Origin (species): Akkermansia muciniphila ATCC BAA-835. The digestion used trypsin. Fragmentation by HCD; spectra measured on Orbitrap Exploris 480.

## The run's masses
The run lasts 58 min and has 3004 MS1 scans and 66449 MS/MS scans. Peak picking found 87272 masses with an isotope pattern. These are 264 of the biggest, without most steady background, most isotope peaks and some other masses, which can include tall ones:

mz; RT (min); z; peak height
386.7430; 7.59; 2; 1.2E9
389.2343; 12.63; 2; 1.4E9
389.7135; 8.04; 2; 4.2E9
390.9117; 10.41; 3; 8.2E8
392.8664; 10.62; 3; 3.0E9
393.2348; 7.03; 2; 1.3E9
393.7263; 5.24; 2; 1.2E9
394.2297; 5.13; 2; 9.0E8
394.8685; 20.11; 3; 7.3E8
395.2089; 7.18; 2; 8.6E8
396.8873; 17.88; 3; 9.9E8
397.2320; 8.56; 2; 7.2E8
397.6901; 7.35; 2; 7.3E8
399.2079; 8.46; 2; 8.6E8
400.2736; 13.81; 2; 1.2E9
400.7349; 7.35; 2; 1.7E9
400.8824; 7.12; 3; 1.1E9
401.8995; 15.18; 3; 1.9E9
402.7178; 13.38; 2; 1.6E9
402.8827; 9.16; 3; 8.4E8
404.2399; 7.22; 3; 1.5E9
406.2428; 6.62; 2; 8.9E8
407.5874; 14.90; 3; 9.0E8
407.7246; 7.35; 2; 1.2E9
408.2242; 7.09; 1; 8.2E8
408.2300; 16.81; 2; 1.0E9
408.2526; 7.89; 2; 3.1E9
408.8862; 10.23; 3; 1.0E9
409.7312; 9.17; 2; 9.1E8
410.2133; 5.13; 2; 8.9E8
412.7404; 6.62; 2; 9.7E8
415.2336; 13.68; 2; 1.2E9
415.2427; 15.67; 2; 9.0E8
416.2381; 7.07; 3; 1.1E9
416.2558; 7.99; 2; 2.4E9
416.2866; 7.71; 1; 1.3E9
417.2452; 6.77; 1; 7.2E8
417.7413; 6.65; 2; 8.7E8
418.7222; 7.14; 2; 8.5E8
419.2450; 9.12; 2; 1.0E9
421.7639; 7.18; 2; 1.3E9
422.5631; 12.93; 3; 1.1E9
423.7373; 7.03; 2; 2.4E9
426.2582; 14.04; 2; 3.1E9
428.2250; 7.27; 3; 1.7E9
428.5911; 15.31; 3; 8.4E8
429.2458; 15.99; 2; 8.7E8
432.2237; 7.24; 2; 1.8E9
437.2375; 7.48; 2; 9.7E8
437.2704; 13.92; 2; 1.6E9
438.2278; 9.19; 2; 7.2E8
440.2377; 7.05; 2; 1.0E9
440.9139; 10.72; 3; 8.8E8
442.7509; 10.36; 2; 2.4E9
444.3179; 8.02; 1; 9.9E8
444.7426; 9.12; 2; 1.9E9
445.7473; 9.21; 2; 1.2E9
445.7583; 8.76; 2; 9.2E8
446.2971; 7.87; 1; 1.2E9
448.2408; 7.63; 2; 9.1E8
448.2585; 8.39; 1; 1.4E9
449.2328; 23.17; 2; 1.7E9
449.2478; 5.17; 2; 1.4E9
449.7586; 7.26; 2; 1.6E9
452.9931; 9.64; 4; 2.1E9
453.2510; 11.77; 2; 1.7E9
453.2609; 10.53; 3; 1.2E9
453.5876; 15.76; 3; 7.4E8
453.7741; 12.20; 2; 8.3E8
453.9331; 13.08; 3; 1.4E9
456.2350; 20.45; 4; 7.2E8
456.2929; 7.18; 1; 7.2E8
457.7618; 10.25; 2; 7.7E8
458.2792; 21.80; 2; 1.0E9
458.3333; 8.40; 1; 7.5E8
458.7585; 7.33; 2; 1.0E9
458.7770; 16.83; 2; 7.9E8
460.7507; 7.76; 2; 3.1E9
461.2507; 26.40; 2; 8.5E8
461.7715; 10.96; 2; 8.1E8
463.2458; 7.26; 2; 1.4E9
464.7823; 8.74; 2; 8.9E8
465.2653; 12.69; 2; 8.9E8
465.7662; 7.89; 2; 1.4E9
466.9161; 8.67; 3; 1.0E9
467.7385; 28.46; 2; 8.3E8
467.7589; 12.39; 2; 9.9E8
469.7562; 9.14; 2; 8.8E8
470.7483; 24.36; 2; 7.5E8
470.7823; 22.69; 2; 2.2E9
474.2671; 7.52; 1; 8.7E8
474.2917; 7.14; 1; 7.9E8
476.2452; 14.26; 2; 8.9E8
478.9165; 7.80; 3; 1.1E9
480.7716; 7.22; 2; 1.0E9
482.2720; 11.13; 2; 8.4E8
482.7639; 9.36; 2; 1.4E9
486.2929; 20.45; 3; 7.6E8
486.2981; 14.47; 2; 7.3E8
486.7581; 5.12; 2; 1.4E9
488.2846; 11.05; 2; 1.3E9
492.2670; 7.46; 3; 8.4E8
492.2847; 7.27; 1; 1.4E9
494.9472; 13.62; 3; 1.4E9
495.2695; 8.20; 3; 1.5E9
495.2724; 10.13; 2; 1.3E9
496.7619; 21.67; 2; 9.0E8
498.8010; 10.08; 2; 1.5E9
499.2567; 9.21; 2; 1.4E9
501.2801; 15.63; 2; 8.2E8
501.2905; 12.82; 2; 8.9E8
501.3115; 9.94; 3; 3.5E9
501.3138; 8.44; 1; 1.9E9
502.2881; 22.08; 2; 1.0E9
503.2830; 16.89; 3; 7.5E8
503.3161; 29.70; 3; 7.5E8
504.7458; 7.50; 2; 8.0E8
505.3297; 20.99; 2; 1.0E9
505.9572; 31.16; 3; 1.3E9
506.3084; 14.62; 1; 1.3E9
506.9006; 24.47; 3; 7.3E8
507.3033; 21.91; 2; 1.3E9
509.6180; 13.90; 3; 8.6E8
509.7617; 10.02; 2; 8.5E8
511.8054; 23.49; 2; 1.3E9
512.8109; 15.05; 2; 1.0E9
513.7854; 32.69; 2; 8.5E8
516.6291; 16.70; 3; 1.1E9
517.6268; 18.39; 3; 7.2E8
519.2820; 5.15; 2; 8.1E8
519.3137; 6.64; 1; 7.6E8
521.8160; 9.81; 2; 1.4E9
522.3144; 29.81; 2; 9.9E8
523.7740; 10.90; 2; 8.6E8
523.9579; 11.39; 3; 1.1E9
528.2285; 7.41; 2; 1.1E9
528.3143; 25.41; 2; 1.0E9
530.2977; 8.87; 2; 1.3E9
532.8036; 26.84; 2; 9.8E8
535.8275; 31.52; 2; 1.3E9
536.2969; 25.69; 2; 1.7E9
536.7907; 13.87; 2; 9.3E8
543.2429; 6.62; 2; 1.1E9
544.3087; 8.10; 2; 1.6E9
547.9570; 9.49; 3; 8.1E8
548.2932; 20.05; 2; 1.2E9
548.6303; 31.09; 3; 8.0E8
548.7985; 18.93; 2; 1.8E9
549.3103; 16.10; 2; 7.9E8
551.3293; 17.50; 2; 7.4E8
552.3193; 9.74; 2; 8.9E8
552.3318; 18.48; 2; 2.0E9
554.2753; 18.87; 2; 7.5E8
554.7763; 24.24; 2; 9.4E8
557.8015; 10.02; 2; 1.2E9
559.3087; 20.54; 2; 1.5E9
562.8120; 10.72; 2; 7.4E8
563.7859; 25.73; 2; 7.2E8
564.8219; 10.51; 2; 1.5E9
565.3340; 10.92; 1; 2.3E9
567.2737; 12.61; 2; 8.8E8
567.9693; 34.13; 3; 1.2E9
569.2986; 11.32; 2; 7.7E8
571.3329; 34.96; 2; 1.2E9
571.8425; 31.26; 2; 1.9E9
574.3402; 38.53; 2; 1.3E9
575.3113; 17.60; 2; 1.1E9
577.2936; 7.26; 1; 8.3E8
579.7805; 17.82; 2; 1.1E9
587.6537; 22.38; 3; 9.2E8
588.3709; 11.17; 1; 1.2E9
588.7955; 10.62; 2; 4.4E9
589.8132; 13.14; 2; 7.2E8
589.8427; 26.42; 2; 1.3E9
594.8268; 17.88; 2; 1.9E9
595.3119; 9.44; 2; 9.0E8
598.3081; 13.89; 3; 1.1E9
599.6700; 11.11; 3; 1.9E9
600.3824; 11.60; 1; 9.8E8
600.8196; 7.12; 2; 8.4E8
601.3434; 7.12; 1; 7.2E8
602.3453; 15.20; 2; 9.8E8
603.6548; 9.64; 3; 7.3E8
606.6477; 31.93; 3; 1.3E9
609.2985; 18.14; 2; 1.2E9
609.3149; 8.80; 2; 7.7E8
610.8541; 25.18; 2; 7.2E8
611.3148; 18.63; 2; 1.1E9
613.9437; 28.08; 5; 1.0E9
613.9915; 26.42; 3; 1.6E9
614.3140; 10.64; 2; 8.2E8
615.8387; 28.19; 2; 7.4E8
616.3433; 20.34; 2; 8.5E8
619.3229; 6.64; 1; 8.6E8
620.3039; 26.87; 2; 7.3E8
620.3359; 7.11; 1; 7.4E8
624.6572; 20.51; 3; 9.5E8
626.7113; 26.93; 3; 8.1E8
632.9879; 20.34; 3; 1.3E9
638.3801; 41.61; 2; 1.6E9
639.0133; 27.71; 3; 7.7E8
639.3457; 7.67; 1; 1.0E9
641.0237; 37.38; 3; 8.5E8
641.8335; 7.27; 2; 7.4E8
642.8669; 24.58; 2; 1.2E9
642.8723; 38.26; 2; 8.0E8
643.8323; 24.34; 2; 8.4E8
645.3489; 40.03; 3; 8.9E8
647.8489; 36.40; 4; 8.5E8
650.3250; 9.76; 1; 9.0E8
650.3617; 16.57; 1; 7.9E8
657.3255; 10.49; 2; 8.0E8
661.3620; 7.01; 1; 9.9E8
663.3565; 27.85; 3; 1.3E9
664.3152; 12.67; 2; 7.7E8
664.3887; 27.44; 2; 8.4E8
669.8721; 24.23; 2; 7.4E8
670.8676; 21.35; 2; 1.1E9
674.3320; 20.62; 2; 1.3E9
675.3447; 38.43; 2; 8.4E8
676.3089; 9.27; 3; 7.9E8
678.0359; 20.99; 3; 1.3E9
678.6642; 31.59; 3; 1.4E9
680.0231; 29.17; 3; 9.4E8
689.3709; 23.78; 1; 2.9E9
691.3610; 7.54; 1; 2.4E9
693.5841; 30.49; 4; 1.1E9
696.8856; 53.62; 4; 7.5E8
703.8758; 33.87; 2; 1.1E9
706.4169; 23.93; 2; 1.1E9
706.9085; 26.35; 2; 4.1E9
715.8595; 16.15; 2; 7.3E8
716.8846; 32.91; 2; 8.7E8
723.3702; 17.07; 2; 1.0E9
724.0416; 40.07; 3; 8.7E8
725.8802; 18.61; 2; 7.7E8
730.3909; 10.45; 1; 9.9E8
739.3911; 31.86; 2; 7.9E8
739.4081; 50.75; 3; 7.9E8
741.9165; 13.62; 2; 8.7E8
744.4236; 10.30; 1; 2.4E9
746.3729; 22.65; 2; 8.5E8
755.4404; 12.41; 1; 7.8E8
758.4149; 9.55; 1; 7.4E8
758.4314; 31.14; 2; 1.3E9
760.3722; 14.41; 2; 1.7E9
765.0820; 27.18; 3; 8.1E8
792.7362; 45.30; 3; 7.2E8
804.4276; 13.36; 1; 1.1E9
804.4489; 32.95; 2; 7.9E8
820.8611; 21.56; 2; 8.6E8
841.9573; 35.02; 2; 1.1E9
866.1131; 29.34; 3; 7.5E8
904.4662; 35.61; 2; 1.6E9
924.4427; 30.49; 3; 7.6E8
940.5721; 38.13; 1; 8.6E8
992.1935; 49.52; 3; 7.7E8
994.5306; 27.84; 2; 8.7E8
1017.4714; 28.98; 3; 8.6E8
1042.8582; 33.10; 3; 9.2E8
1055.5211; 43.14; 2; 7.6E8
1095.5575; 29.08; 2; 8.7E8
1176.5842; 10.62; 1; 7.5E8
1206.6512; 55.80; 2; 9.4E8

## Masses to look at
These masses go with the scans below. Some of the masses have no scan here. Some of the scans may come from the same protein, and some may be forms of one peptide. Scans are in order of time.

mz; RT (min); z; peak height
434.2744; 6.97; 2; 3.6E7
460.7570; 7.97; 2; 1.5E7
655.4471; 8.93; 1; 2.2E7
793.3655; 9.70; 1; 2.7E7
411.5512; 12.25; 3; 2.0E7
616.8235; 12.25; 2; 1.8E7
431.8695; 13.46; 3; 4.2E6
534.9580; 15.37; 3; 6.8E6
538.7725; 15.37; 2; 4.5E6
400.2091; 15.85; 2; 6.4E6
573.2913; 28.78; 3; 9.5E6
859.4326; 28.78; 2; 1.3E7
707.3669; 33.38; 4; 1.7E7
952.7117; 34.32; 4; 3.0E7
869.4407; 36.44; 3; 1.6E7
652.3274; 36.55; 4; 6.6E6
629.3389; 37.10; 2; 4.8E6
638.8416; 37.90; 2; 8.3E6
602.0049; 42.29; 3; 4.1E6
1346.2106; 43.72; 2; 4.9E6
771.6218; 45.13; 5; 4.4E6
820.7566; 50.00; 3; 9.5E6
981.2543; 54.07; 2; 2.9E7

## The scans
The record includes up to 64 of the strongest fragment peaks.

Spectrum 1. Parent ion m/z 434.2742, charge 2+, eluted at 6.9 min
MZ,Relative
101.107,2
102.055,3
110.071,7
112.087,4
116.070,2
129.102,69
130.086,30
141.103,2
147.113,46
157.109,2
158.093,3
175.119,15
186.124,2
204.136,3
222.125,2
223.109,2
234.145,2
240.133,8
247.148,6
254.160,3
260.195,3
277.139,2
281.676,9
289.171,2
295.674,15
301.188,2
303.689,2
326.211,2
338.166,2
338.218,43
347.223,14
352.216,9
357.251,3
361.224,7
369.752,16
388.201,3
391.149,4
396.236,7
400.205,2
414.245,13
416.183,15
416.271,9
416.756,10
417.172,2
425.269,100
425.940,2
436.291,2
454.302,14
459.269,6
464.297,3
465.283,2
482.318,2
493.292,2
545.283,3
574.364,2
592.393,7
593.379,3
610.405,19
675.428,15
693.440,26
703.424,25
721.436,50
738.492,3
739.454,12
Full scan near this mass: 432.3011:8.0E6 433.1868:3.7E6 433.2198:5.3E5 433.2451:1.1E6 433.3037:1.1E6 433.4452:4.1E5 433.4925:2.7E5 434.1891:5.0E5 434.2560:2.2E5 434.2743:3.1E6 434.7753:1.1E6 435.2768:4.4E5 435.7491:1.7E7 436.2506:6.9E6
Peak identities: Imm-K at 101.107, a1 at 102.055, Imm-R-NH3 at 112.087, y1-H2O at 129.102, y1-NH3 at 130.086, y1 at 147.113, b2-H2O at 240.133, b4-H2O++ at 247.148, RP internal at 254.160, y2 at 260.195, b5-H2O++ at 295.674, b6-H2O++ at 352.216, y3 at 357.251, b6++ at 361.224, y6++ at 369.752, b3-H2O at 396.236, b3 at 414.245, precursor-H2O++ at 425.269, y4-H2O at 436.291, y4 at 454.302, RPPL internal at 464.297, b4-H2O at 493.292, y5-NH3 at 593.379, y5 at 610.405, a6 at 693.440, b6-H2O at 703.424, b6 at 721.436, y6 at 738.492
Top candidate: EKRPPLK (0.99)
Protein: Ribosomal L11 methyltransferase (Amuc_1619, B2ULZ5)

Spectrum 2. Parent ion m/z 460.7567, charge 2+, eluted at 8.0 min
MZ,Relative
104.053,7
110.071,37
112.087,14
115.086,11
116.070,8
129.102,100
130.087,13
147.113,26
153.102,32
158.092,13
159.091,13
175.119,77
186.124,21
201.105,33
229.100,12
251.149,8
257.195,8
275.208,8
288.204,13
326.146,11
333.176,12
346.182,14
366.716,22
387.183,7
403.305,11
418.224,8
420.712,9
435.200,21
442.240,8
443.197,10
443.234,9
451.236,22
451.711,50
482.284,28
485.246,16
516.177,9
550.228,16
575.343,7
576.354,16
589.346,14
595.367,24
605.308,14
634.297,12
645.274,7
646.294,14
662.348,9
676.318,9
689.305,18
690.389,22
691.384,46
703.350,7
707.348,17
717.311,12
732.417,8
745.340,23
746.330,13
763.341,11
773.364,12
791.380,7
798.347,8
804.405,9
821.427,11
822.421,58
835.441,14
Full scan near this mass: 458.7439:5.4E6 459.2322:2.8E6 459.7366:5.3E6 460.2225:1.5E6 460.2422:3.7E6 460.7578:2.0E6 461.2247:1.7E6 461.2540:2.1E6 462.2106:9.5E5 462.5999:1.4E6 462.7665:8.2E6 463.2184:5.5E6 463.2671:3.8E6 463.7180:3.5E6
Peak identities: Imm-H at 110.071, Imm-R-NH3 at 112.087, y1-NH3 at 158.092, y1 at 175.119, y2 at 288.204, b3 at 326.146, y6++ at 366.716, y4 at 482.284, y5 at 595.367
Top candidate: STHIGHLR (0.98)
Protein: Thymidylate kinase (tmk, B2UN87)

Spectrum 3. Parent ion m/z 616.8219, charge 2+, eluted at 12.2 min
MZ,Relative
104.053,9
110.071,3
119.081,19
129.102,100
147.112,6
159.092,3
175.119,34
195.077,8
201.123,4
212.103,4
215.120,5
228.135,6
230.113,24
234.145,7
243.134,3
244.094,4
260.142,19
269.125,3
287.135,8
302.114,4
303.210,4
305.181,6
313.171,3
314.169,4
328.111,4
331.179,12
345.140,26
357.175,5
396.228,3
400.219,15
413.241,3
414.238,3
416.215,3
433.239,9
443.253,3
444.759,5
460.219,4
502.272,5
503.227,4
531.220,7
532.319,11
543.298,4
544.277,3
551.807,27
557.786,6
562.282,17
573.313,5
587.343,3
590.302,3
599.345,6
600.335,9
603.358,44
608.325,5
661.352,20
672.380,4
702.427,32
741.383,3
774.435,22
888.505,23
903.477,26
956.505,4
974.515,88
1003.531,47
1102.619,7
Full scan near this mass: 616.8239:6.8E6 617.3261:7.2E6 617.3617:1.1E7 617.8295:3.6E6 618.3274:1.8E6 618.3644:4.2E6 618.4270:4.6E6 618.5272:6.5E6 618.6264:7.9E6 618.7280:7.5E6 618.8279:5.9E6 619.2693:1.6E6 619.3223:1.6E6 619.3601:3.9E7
Peak identities: Imm-W at 159.092, y1 at 175.119, b2-H2O at 212.103, b2 at 230.113, b3-NH3 at 328.111, b3 at 345.140, VATQ internal at 400.219, y7++ at 444.759, y8++ at 502.272, a4 at 503.227, b4 at 531.220, y4 at 532.319, y9-NH3++ at 557.786, y5 at 603.358, y6 at 702.427, y7 at 888.505, y8 at 1003.531
Top candidate: TQDWVATQKR (0.99)
Protein: Ribosomal L11 methyltransferase (Amuc_1619, B2ULZ5)

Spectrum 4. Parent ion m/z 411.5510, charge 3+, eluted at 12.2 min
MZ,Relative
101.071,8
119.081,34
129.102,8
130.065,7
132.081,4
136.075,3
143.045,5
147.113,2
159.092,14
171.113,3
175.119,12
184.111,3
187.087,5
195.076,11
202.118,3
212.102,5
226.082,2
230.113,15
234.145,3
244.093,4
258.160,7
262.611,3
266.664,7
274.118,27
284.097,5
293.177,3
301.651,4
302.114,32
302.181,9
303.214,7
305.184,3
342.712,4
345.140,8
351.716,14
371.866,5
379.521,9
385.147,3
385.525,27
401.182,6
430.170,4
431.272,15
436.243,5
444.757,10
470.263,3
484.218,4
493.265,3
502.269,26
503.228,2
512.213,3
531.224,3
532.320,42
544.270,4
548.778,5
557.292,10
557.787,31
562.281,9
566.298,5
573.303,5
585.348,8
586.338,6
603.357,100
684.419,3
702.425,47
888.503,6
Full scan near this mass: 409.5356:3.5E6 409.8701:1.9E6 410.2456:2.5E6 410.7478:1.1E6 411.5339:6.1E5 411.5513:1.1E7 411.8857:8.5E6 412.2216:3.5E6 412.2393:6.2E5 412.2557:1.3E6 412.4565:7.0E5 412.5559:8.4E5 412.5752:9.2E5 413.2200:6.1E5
The same neutral mass as scan 3, in a different charge state and at about the same time. Shared peaks include scan 3's b4, y1, y4, y5, y6, y7, y7++ and y8++.
Peak identities: Imm-Q at 101.071, Imm-W at 159.092, VA internal at 171.113, y1 at 175.119, a2 at 202.118, b2-H2O at 212.102, b2 at 230.113, QD internal at 244.093, y4++ at 266.664, DW-CO internal at 274.118, y5-H2O++ at 293.177, DW internal at 302.114, y5++ at 302.181, y2 at 303.214, y6-H2O++ at 342.712, b3 at 345.140, y6++ at 351.716, DWV internal at 401.182, QDW internal at 430.170, y3 at 431.272, y7-NH3++ at 436.243, y7++ at 444.757, y8-H2O++ at 493.265, y8++ at 502.269, a4 at 503.228, b4 at 531.224, y4 at 532.320, y9-H2O++ at 557.292, y9-NH3++ at 557.787, y9++ at 566.298, y5-H2O at 585.348, y5 at 603.357, y6-H2O at 684.419, y6 at 702.425, y7 at 888.503
Top candidate: TQDWVATQKR (0.99)
Protein: Ribosomal L11 methyltransferase (Amuc_1619, B2ULZ5)

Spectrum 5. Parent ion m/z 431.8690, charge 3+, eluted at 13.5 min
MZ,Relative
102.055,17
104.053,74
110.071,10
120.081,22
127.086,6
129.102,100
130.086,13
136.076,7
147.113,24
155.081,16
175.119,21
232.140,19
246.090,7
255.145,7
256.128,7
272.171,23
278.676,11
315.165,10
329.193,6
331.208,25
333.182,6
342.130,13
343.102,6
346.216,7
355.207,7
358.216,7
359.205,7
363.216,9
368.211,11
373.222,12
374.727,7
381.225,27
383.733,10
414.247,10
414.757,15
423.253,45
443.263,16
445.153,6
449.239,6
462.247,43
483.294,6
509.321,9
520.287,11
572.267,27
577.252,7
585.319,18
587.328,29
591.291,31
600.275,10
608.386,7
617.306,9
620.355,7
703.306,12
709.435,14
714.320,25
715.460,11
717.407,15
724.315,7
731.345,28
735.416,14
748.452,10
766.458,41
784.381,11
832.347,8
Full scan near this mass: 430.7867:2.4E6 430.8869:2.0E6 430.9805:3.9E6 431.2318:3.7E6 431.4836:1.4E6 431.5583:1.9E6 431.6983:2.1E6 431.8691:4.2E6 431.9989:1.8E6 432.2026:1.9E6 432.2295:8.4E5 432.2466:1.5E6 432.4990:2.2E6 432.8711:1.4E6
Peak identities: Imm-E at 102.055, Imm-M at 104.053, y1 at 175.119, y2 at 232.140, y3 at 331.208, y4 at 462.247, b6 at 572.267, y5 at 591.291, b7 at 703.306, b8 at 832.347
Top candidate: KAEGEGMEMVGR (0.99)
Protein: Band 7 protein (Amuc_0578, B2UPD8)

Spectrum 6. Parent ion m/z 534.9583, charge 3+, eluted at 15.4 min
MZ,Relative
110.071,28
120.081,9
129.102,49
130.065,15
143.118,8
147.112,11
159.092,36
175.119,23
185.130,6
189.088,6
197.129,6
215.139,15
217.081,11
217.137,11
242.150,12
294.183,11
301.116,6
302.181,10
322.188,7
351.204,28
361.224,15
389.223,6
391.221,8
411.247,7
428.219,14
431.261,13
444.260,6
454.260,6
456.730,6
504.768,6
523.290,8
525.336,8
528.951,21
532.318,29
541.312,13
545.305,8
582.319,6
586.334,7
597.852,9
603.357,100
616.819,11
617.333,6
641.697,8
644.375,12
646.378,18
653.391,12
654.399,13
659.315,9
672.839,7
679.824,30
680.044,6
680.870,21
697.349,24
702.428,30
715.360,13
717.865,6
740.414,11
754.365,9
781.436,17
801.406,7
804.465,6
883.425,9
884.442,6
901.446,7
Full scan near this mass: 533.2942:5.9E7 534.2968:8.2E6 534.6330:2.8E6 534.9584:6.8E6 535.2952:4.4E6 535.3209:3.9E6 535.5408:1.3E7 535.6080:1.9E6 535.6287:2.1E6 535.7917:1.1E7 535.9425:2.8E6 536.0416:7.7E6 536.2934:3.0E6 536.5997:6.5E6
Against scan 4, this peptide measures about 370.22 Da heavier. Recurring here: that scan's y1, y4, y5, y5++ and y6. Shifted by that mass: scan 4's b3 to 715.360 (b6 here), b4 to 901.446 (b7 here).
Peak identities: Imm-W at 159.092, y1 at 175.119, a2 at 215.139, y5++ at 302.181, b4-H2O at 454.260, precursor-H2O+++ at 528.951, y4 at 532.318, b5-H2O at 582.319, y5-NH3 at 586.334, y5 at 603.357, y10++ at 616.819, y11++ at 680.870, b6-H2O at 697.349, y6 at 702.428, b6 at 715.360, b7-H2O at 883.425, b7 at 901.446
Top candidate: EIKTQDWVATQKR (0.99)
Protein: Ribosomal L11 methyltransferase (Amuc_1619, B2ULZ5)

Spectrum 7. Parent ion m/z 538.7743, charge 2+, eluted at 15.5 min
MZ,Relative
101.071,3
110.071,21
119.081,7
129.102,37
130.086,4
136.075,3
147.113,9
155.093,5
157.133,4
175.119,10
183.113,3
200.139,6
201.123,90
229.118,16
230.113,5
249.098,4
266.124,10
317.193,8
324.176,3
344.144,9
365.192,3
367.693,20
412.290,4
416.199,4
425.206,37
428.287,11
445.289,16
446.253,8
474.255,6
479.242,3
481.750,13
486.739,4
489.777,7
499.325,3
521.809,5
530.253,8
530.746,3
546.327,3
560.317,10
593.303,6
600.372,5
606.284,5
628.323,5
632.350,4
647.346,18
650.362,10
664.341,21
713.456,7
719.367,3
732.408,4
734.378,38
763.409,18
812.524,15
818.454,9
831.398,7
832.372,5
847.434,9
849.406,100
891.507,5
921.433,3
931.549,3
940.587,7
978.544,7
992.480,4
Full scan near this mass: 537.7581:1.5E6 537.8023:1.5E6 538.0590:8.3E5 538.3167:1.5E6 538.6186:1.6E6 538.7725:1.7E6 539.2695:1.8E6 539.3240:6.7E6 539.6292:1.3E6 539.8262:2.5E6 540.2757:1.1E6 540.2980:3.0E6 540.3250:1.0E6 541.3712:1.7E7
Compared with scan 3, this peptide measures about 156.10 Da lighter. Shared peaks include scan 3's b2. Shifted by that mass: scan 3's y6 to 546.327 (y5 here), y7 to 732.408 (y6 here), y8 to 847.434 (y7 here).
Peak identities: Imm-Q at 101.071, y1-H2O at 129.102, y1-NH3 at 130.086, y1 at 147.113, b2 at 230.113, y8-H2O++ at 479.242, y5 at 546.327, y6 at 732.408, y7 at 847.434
Top candidate: TQDWVATQK (0.90)
Protein: Ribosomal L11 methyltransferase (Amuc_1619, B2ULZ5)
Another precursor seems to contribute: HQVLTAPAIK, 2+, precursor 539.32. Ions: b2 at 266.124, b3 at 365.192, y4 at 428.287, y5 at 499.325, y6 at 600.372, b6 at 650.362, y7 at 713.456, y8 at 812.524, b8 at 818.454, y9 at 940.587

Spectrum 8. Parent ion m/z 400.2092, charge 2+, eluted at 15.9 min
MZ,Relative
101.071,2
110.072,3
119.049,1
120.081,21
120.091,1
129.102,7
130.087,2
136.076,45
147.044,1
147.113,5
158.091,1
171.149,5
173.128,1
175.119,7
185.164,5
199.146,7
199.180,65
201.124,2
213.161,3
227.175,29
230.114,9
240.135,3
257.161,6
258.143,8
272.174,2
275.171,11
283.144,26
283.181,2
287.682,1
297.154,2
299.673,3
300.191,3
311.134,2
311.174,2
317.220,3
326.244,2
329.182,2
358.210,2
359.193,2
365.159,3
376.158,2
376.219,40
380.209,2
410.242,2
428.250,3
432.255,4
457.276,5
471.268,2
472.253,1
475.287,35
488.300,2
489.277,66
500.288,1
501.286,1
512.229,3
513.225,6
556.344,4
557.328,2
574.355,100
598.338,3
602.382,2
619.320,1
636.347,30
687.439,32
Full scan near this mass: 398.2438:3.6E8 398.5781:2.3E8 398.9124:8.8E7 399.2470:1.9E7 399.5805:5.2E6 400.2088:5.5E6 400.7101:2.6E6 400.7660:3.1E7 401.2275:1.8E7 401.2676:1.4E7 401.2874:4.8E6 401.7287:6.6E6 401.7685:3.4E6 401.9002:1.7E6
Peak identities: Imm-F at 120.081, Imm-Y at 136.076, y1-NH3 at 158.091, y1 at 175.119, GTV-H2O internal at 240.135, y2-NH3 at 257.161, GTV internal at 258.143, a2 at 283.144, b2 at 311.134, y3-NH3 at 358.210, y4 at 432.255, y5-H2O at 471.268, y5-NH3 at 472.253, y5 at 489.277, y6-NH3 at 619.320, y6 at 636.347
Top candidate: YFGGTVR (0.98)
Protein: Ribosomal L11 methyltransferase (Amuc_1619, B2ULZ5)
Another precursor seems to contribute: LLVVTQK, 2+, precursor 400.77. Ions: y1 at 147.113, b2 at 227.175, y2 at 275.171, b3 at 326.244, y3 at 376.219, y4 at 475.287, y5 at 574.355, y6 at 687.439

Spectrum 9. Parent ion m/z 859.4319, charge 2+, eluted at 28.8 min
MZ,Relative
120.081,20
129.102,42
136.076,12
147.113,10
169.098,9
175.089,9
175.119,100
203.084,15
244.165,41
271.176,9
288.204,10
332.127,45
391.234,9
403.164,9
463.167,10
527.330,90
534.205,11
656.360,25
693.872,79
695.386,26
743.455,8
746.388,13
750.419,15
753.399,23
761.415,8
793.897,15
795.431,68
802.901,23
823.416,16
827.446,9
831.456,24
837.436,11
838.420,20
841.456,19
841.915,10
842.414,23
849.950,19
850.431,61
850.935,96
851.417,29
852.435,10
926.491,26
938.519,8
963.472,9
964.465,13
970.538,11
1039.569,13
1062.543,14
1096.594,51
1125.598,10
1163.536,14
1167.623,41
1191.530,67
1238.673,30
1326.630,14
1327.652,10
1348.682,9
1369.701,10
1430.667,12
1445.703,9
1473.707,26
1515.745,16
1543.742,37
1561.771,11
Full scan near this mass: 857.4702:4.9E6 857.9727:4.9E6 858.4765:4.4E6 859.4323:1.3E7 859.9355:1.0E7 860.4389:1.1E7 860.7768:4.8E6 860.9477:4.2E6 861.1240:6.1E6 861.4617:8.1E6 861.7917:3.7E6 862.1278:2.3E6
Peak identities: PA internal at 169.098, a2 at 175.089, y1 at 175.119, b2 at 203.084, y2-NH3 at 271.176, y2 at 288.204, b3 at 332.127, AEMA internal at 403.164, b4 at 463.167, y5 at 527.330, b5 at 534.205, y13++ at 693.872, precursor-H2O++ at 850.431, precursor-H2O++ isotope at 850.935, y8-NH3 at 926.491, y9-NH3 at 1039.569, y10-NH3 at 1096.594, a11 at 1163.536, y11-NH3 at 1167.623, b11 at 1191.530, y12-NH3 at 1238.673, y13-NH3 at 1369.701, b14 at 1430.667, a15 at 1515.745, b15 at 1543.742
Top candidate: MAEMAAGLMREPAALR (0.99)
Protein: Glycosyl transferase group 1 (Amuc_2090, B2UPM1)

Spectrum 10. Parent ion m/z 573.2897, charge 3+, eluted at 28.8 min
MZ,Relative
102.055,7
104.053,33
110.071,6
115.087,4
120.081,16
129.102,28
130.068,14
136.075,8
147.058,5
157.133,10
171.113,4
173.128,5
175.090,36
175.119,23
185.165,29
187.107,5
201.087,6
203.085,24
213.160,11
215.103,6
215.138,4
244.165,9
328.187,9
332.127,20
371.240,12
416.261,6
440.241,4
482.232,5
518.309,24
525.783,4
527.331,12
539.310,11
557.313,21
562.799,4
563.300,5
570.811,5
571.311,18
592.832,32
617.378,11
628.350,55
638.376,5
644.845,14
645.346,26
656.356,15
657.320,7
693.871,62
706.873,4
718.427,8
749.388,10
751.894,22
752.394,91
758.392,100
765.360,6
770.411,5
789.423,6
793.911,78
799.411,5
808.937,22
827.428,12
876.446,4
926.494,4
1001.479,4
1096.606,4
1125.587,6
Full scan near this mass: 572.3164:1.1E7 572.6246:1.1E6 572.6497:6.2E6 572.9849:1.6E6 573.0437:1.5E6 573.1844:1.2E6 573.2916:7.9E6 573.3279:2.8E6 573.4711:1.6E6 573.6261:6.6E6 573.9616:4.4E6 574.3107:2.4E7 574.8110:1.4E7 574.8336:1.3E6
The same neutral mass as scan 9, at another charge and at about the same time. The peaks in common include scan 9's b2, b3, y1, y5 and y13++.
Peak identities: Imm-E at 102.055, Imm-M at 104.053, GL internal at 171.113, a2 at 175.090, y1 at 175.119, AE internal at 201.087, b2 at 203.085, b3 at 332.127, y5 at 527.331, y10++ at 557.313, y11++ at 592.832, y12++ at 628.350, y13++ at 693.871, y14-H2O++ at 749.388, y14++ at 758.392, y15++ at 793.911, y8-NH3 at 926.494
Top candidate: MAEMAAGLMREPAALR (0.99)
Protein: Glycosyl transferase group 1 (Amuc_2090, B2UPM1)

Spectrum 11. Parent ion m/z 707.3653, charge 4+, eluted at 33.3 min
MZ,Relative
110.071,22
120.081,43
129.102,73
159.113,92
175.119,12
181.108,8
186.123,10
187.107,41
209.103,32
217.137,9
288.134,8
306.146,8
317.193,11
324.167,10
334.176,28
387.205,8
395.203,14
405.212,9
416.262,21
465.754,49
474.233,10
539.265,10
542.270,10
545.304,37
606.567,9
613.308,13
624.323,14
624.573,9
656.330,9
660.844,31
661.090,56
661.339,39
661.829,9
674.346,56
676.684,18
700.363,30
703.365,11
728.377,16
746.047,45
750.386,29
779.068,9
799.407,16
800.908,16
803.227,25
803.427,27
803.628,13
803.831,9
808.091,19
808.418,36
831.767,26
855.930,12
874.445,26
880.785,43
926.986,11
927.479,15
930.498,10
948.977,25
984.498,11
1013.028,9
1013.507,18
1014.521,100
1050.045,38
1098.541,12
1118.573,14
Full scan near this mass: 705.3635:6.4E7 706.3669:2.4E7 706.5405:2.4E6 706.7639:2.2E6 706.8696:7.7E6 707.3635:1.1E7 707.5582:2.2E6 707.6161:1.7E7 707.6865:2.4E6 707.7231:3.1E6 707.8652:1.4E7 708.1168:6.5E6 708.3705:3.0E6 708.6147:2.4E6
Peak identities: Imm-H at 110.071, Imm-F at 120.081, a2 at 159.113, y1 at 175.119, HA-CO internal at 181.108, GK internal at 186.123, b2 at 187.107, HA internal at 209.103, FAS-H2O internal at 288.134, FAS internal at 306.146, y3 at 317.193, SVH internal at 324.167, b3 at 334.176, b4-H2O at 387.205, ASVH internal at 395.203, b4 at 405.212, y4 at 416.262, y9++ at 465.754, b5-H2O at 474.233, y5 at 545.304, y6-H2O at 656.330, y24++++ at 660.844, y24++++ isotope at 661.090, y24++++ 2nd isotope at 661.339, y6 at 674.346, y18+++ at 676.684, y19+++ at 700.363, b7 at 728.377, y20+++ at 746.047, y21+++ at 779.068, b8 at 799.407, y22+++ at 808.091, y23+++ at 831.767, b15++ at 855.930, y24+++ at 880.785, y9 at 930.498, b17++ at 948.977, b18++ at 984.498, y18++ at 1014.521, y19++ at 1050.045, y11-H2O at 1098.541, y20++ at 1118.573
Top candidate: SVFASVHAPWMLRIDADAGKEEVAAR (0.99)
Protein: Thymidylate kinase (tmk, B2UN87)

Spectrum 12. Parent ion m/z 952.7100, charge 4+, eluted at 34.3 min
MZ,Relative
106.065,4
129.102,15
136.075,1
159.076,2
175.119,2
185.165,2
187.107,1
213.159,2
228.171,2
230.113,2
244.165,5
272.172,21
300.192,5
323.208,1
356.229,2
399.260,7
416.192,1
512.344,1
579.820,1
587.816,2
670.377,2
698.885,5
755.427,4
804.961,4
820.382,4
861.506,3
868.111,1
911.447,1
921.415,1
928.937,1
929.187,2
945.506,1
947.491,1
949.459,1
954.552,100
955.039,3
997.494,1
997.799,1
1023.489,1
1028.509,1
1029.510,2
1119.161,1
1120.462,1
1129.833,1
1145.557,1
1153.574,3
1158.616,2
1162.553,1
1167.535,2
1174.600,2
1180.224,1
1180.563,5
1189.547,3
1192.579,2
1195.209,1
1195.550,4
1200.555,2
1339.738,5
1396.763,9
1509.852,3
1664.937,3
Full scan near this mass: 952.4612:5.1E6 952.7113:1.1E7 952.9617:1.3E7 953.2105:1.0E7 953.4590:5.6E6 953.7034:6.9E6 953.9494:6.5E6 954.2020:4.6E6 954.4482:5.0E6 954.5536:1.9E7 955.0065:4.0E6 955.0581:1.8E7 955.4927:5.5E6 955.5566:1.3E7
Peak identities: none
Top candidate: unassigned

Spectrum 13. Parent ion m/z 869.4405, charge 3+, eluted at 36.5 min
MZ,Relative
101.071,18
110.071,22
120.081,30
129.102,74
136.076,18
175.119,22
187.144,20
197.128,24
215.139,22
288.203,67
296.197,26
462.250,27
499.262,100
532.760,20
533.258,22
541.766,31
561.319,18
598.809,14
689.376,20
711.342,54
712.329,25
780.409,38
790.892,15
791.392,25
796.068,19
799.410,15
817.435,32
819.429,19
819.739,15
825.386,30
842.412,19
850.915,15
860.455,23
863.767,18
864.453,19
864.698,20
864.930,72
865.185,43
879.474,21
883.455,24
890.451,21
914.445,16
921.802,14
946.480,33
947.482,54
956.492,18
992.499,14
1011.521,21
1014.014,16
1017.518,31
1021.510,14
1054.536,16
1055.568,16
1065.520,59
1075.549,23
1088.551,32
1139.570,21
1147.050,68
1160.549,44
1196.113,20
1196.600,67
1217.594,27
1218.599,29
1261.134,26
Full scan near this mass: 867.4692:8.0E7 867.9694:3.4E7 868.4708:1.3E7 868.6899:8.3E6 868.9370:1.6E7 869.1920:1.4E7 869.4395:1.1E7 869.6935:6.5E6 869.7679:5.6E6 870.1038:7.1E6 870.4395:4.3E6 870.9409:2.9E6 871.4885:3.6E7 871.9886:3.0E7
Peak identities: Imm-F at 120.081, Imm-Y at 136.076, y1 at 175.119, a2 at 187.144, b2-H2O at 197.128, b2 at 215.139, b3-H2O at 296.197, y7 at 799.410, precursor-NH3+++ at 863.767, y16-NH3++ at 890.451, y17-H2O++ at 947.482, y17++ at 956.492, y18++ at 1014.014, y19++ at 1065.520, y20++ at 1147.050, y21++ at 1196.600
Top candidate: ITVYCDDEEDALALKKYFGGTVR (0.90)
Protein: Ribosomal L11 methyltransferase (Amuc_1619, B2ULZ5)
Another precursor seems to contribute: RAAAEPDNKELQEQLAQFSKEAAEQQVALCR, 4+, precursor 868.69. Ions: y4 at 462.250, b5 at 499.262, y5 at 561.319, y6 at 689.376, b7 at 711.342, y7 at 817.435, b8 at 825.386, y8 at 946.480, y9 at 1017.518, y10 at 1088.551, y11 at 1217.594

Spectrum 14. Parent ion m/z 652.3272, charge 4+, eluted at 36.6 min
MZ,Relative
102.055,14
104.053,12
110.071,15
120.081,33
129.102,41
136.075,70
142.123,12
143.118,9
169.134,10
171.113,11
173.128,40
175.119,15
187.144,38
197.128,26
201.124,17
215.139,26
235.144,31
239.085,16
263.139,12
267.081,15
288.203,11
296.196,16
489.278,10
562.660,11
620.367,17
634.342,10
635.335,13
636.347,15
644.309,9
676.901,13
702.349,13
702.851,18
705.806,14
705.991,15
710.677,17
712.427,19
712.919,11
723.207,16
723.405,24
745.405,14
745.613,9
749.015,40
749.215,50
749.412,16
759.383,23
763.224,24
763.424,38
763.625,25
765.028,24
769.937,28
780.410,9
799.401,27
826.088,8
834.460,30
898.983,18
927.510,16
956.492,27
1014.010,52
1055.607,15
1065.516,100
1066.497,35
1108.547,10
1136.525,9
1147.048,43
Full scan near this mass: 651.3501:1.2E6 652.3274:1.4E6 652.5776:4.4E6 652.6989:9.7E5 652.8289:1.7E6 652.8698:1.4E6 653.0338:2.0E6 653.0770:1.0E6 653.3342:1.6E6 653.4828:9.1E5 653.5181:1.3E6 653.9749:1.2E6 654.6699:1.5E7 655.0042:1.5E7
Same neutral mass as scan 13, in a different charge state and at about the same time. The peaks in common include scan 13's b2, y1, y7, y17++, y18++, y19++ and y20++.
Peak identities: Imm-E at 102.055, Imm-F at 120.081, Imm-Y at 136.075, TV-CO internal at 173.128, y1 at 175.119, a2 at 187.144, b2-H2O at 197.128, TV internal at 201.124, b2 at 215.139, VY-CO internal at 235.144, YC-CO internal at 239.085, VY internal at 263.139, YC internal at 267.081, b3-H2O at 296.196, y5 at 489.278, y11++ at 620.367, y6 at 636.347, y12++ at 676.901, y19+++ at 710.677, y13++ at 712.427, y20+++ at 765.028, y14++ at 769.937, y7 at 799.401, y15++ at 834.460, y16++ at 898.983, y8 at 927.510, y17++ at 956.492, y18++ at 1014.010, y9 at 1055.607, y19++ at 1065.516, y20++ at 1147.048
Top candidate: ITVYCDDEEDALALKKYFGGTVR (0.99)
Protein: Ribosomal L11 methyltransferase (Amuc_1619, B2ULZ5)

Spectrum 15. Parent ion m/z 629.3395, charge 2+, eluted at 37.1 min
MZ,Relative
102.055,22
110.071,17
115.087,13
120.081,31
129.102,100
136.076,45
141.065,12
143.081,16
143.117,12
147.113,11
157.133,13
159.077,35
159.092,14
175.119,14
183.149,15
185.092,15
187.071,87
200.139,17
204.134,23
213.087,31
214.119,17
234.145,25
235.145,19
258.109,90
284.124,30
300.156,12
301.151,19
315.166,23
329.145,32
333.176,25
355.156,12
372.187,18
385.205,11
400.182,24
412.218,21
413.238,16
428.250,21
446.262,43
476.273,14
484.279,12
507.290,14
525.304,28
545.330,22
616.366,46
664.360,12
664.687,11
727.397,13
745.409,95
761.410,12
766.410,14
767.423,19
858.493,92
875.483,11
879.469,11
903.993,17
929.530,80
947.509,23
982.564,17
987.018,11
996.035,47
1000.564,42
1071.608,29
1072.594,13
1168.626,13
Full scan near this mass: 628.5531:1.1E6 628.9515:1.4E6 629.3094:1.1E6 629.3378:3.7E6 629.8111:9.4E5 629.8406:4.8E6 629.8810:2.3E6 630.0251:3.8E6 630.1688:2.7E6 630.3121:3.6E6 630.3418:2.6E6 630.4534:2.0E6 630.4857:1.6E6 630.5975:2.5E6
Peak identities: Imm-E at 102.055, AA-CO internal at 115.087, y1-H2O at 129.102, AA internal at 143.081, y1 at 147.113, a2 at 159.077, b2 at 187.071, y2 at 204.134, AAA internal at 214.119, b3 at 258.109, EAV internal at 300.156, a4 at 301.151, y3-H2O at 315.166, b4 at 329.145, y3 at 333.176, a5 at 372.187, AAIE internal at 385.205, b5 at 400.182, IEAV internal at 413.238, y4-H2O at 428.250, y4 at 446.262, y5 at 545.330, y6 at 616.366, y7-H2O at 727.397, y7 at 745.409, y8 at 858.493, y9 at 929.530, y10-H2O at 982.564, y10 at 1000.564, y11 at 1071.608
Top candidate: GEAAAIEAVLEGK (0.99)
Protein: Band 7 protein (Amuc_0578, B2UPD8)

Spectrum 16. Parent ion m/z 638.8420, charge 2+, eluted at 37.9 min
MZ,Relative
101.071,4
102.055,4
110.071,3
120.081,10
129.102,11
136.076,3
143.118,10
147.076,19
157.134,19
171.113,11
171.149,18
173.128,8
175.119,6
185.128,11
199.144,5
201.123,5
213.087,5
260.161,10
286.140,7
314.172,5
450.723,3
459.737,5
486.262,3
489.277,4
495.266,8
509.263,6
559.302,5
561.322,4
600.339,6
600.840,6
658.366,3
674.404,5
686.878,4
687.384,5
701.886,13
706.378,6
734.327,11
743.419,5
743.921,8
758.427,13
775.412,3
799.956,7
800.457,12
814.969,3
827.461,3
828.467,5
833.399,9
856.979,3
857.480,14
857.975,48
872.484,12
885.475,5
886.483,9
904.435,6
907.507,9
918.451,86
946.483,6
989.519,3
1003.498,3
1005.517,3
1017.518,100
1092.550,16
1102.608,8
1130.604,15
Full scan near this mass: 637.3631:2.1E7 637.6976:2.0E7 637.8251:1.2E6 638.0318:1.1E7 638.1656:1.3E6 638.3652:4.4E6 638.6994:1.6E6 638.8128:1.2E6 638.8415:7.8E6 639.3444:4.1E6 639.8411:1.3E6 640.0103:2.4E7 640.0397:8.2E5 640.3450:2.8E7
Peak identities: Imm-F at 120.081, IG-CO internal at 143.118, y2 at 147.076, a2 at 157.134, IG internal at 171.113, LS-CO internal at 173.128, b2 at 185.128, LS internal at 201.123, PD internal at 213.087, y3 at 260.161, b8-H2O++ at 450.723, b9++ at 509.263, b5 at 559.302, b8 at 918.451, a9 at 989.519, y9 at 1005.517, b9 at 1017.518, y10 at 1092.550, a10 at 1102.608, b10 at 1130.604
Top candidate: ALSMRFPDVIGA (0.99)
Protein: Thymidylate kinase (tmk, B2UN87)

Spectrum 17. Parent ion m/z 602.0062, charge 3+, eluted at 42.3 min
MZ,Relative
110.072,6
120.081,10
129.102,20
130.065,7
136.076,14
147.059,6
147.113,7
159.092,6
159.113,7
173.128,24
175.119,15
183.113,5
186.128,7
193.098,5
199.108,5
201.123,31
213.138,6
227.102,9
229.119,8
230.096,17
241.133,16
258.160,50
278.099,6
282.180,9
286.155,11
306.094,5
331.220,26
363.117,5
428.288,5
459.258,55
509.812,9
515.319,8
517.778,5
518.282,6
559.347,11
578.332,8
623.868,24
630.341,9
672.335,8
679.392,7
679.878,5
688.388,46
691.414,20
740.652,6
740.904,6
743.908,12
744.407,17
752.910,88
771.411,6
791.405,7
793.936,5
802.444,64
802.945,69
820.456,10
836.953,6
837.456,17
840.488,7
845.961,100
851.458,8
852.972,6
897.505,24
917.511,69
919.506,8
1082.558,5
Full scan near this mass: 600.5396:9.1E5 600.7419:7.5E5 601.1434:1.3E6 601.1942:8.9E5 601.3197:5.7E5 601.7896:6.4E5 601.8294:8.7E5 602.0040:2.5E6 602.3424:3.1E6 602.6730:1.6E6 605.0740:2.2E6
Peak identities: Imm-F at 120.081, a2 at 173.128, y1 at 175.119, b2-H2O at 183.113, b2 at 201.123, VE internal at 229.119, b3-H2O at 282.180, y2 at 331.220, y8++ at 509.812, y9++ at 559.347, y10++ at 623.868, b12++ at 679.878, y11++ at 688.388, y12-H2O++ at 743.908, y12-H2O++ isotope at 744.407, y12++ at 752.910, y13-NH3++ at 793.936, y13++ at 802.444, y13++ isotope at 802.945, y14-H2O++ at 836.953, y14++ at 845.961
Top candidate: LSVEEEVALFLKDRR (0.99)
Protein: Thymidylate kinase (tmk, B2UN87)

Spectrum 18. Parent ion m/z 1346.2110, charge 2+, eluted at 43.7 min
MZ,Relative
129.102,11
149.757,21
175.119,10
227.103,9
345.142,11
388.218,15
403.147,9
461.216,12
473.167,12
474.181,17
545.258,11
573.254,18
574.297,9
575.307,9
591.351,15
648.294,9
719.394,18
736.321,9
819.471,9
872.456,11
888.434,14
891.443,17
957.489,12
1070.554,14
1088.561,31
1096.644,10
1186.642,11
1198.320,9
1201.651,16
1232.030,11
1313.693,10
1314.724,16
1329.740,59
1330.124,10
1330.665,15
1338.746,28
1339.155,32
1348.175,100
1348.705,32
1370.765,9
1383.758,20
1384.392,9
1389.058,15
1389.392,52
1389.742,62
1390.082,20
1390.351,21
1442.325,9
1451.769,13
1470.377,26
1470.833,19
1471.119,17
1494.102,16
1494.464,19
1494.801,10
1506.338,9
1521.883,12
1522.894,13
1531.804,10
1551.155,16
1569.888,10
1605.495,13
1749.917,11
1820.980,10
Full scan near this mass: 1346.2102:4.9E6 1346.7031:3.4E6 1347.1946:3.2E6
Peak identities: y1-H2O at 129.102, b4 at 461.216, b5 at 574.297, y6 at 719.394, b8 at 872.456, y13-NH3 at 1370.765
Top candidate: GFQQIVQAAGSSEAASNLLVTEQLTK via the M+1 peak (0.60) / KLAASSSMTAEDNTRLLGVSLNWAR (0.05)
Protein: Band 7 protein (Amuc_0578, B2UPD8), if the peptide is right

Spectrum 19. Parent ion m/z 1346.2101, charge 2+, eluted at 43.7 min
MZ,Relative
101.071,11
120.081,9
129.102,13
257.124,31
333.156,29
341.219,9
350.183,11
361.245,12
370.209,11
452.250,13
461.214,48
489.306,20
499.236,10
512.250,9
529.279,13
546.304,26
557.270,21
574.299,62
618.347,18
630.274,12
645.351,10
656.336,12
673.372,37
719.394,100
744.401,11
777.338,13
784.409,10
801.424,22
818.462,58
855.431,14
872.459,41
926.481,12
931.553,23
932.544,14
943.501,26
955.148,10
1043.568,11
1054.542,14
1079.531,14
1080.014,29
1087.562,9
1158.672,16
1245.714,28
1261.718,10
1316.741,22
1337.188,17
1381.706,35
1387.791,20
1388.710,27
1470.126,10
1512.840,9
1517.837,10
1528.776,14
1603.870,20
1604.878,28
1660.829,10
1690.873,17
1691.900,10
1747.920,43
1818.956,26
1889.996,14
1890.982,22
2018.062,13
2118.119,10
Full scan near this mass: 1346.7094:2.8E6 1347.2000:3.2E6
Peak identities: Imm-Q at 101.071, Imm-F at 120.081, y1-H2O at 129.102, QQ internal at 257.124, b3 at 333.156, QIV internal at 341.219, y3 at 361.245, QQI internal at 370.209, b4 at 461.214, y4 at 489.306, a5 at 546.304, b5-NH3 at 557.270, b5 at 574.299, y5 at 618.347, b6-NH3 at 656.336, b6 at 673.372, y6 at 719.394, b7-NH3 at 784.409, b7 at 801.424, y7 at 818.462, b8-NH3 at 855.431, b8 at 872.459, b9-NH3 at 926.481, y8 at 931.553, b9 at 943.501, b11 at 1087.562, y10 at 1158.672, y11 at 1245.714, y12 at 1316.741, precursor-NH3++ at 1337.188, y13 at 1387.791, y15 at 1603.870, y15 isotope at 1604.878, y16 at 1690.873, y17 at 1747.920, y18 at 1818.956, y19 at 1889.996, y20 at 2018.062
Top candidate: GFQQIVQAAGSSEAASNLLVTEQLTK via the M+1 peak (0.99)
Protein: Band 7 protein (Amuc_0578, B2UPD8)

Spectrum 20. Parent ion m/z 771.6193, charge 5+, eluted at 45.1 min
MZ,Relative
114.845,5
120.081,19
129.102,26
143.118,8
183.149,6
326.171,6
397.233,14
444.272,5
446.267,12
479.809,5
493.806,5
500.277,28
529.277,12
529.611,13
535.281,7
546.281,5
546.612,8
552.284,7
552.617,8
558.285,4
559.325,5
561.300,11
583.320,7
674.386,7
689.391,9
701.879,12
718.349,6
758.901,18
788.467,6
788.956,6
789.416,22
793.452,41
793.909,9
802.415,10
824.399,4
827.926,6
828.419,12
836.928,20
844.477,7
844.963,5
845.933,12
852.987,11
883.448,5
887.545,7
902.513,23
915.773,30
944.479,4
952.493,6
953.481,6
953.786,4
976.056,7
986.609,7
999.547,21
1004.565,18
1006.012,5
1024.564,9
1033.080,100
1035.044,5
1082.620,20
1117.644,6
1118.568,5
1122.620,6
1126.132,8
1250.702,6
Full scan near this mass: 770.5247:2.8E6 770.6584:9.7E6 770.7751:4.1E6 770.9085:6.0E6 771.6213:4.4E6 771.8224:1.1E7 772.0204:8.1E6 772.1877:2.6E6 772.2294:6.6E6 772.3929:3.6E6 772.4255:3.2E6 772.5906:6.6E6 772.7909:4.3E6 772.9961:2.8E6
Peak identities: Imm-F at 120.081, y1-H2O at 129.102, a2 at 143.118, y7++ at 397.233, b8++ at 444.272, b9++ at 493.806, b16+++ at 535.281, b10++ at 559.325, b5 at 561.300, y5 at 583.320, b6 at 689.391, b14++ at 701.879, b15++ at 758.901, b7 at 788.467, y14++ at 788.956, y7 at 793.452, b16-NH3++ at 793.909, b16++ at 802.415, b17-H2O++ at 836.928, y15-NH3++ at 844.477, b17++ at 845.933, y15++ at 852.987, b8 at 887.545, y16++ at 902.513, b20++ at 952.493, y17++ at 976.056, b9 at 986.609, y18++ at 1004.565, y19-NH3++ at 1024.564, y19++ at 1033.080, y20++ at 1082.620, b10 at 1117.644, y10 at 1122.620, y21++ at 1126.132, y11 at 1250.702
Top candidate: GLKFDKVVVMGNGGNSSVGGFVQNLVKDTLPLHELGK (0.99)
Protein: Band 7 protein (Amuc_0578, B2UPD8)

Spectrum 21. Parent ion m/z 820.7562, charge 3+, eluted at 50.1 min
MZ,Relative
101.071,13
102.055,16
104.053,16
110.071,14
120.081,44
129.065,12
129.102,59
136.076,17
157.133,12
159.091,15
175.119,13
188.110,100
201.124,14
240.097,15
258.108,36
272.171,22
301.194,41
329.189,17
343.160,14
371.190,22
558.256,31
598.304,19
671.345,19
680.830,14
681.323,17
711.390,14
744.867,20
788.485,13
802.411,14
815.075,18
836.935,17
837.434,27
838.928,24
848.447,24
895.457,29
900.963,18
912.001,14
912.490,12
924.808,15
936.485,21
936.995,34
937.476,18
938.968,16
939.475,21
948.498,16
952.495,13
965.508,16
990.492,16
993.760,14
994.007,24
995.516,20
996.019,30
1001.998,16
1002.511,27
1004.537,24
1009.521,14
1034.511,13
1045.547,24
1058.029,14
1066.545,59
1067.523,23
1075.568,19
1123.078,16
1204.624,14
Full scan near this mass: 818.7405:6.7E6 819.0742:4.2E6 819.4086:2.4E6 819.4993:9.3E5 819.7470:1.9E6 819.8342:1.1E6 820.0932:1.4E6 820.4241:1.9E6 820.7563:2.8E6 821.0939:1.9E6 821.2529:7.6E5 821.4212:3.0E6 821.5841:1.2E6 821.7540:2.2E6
Peak identities: Imm-Q at 101.071, Imm-E at 102.055, Imm-W at 159.091, y1 at 175.119, b3-H2O at 240.097, b3 at 258.108, y6-H2O++ at 329.189, b4 at 371.190, y16++ at 895.457, y17++ at 938.968, y17++ isotope at 939.475, b18-NH3++ at 948.498, y18++ at 995.516, y18++ isotope at 996.019, y9 at 1034.511
Top candidate: DAALVISGILASQWEETKTAAER via the M+1 peak (0.30) / DAALVISGILASQ(+0.98)WEETKTAAER (0.10)
Protein: Ribosomal L11 methyltransferase (Amuc_1619, B2ULZ5), if the peptide is right

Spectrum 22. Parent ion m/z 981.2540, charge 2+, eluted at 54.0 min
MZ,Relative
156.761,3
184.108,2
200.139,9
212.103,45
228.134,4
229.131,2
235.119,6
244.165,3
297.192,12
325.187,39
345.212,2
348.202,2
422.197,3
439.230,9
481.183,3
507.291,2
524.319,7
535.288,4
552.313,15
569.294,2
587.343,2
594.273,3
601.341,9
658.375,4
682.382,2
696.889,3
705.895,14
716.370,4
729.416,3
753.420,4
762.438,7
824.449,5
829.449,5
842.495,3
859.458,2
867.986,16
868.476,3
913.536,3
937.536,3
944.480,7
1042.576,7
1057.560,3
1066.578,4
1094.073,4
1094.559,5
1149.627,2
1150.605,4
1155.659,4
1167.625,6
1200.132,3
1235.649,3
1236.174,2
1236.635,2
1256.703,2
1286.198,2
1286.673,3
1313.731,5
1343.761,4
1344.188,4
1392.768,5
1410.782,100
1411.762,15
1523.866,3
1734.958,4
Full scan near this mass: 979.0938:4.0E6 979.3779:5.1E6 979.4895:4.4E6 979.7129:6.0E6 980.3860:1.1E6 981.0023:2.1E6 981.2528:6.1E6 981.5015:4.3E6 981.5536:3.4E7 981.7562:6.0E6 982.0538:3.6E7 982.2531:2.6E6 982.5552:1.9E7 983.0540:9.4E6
Peak identities: none
Top candidate: unidentified
Some peaks fit a peptide that may have been co-isolated: NLPNIPGTIEALAALETPK, 2+, precursor 981.55. Ions: b2 at 228.134, y2 at 244.165, b3 at 325.187, y3 at 345.212, b4 at 439.230, b5 at 552.313, y5 at 587.343, y6 at 658.375, y7 at 729.416, y8 at 842.495, y9 at 913.536, y10 at 1042.576, y11 at 1155.659, y12 at 1256.703, y13 at 1313.731, y14 at 1410.782, y15 at 1523.866, y17 at 1734.958

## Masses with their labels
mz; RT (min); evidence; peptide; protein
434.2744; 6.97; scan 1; EKRPPLK; Ribosomal L11 methyltransferase (B2ULZ5)
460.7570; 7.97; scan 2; STHIGHLR; tmk
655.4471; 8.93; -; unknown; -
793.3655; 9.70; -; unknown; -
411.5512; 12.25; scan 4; TQDWVATQKR; Ribosomal L11 methyltransferase (B2ULZ5)
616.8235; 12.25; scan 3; TQDWVATQKR; Ribosomal L11 methyltransferase (B2ULZ5)
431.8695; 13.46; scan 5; KAEGEGMEMVGR; Band 7 protein (B2UPD8)
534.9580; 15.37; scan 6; EIKTQDWVATQKR; Ribosomal L11 methyltransferase (B2ULZ5)
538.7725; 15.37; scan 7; TQDWVATQK; Ribosomal L11 methyltransferase (B2ULZ5)
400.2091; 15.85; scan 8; YFGGTVR; Ribosomal L11 methyltransferase (B2ULZ5)
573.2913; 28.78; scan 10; MAEMAAGLMREPAALR; Glycosyl transferase group 1 (B2UPM1)
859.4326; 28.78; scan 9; MAEMAAGLMREPAALR; Glycosyl transferase group 1 (B2UPM1)
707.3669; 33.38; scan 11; SVFASVHAPWMLRIDADAGKEEVAAR; tmk
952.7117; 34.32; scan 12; unknown; -
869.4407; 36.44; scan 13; ITVYCDDEEDALALKKYFGGTVR; Ribosomal L11 methyltransferase (B2ULZ5)
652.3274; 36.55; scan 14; ITVYCDDEEDALALKKYFGGTVR; Ribosomal L11 methyltransferase (B2ULZ5)
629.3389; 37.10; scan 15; GEAAAIEAVLEGK; Band 7 protein (B2UPD8)
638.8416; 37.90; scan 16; ALSMRFPDVIGA; tmk
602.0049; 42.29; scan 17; LSVEEEVALFLKDRR; tmk
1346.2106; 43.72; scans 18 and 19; GFQQIVQAAGSSEAASNLLVTEQLTK via the M+1 peak; Band 7 protein (B2UPD8)
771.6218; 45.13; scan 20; GLKFDKVVVMGNGGNSSVGGFVQNLVKDTLPLHELGK; Band 7 protein (B2UPD8)
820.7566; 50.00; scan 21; DAALVISGILASQWEETKTAAER via the M+1 peak (only a guess); Ribosomal L11 methyltransferase (B2ULZ5), if the peptide is right
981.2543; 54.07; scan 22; unknown; -

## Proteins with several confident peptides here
- Scans 1, 3, 4, 6, 7, 8, 13 and 14: 6 peptides of Ribosomal L11 methyltransferase (Amuc_1619, B2ULZ5). These scans cover residues 40-82 of its 286 residues. Scan 21 may belong here too.
- Scans 2, 11, 16 and 17: 4 peptides of Thymidylate kinase (tmk, B2UN87). These scans cover residues 23-30, 64-78, 166-191 and 195-206 of its 206 residues.
- Scans 5, 15, 19 and 20: 4 peptides of Band 7 protein (Amuc_0578, B2UPD8). These scans cover residues 360-384, 387-412 and 423-459 of its 500 residues. Scan 18 may belong here too.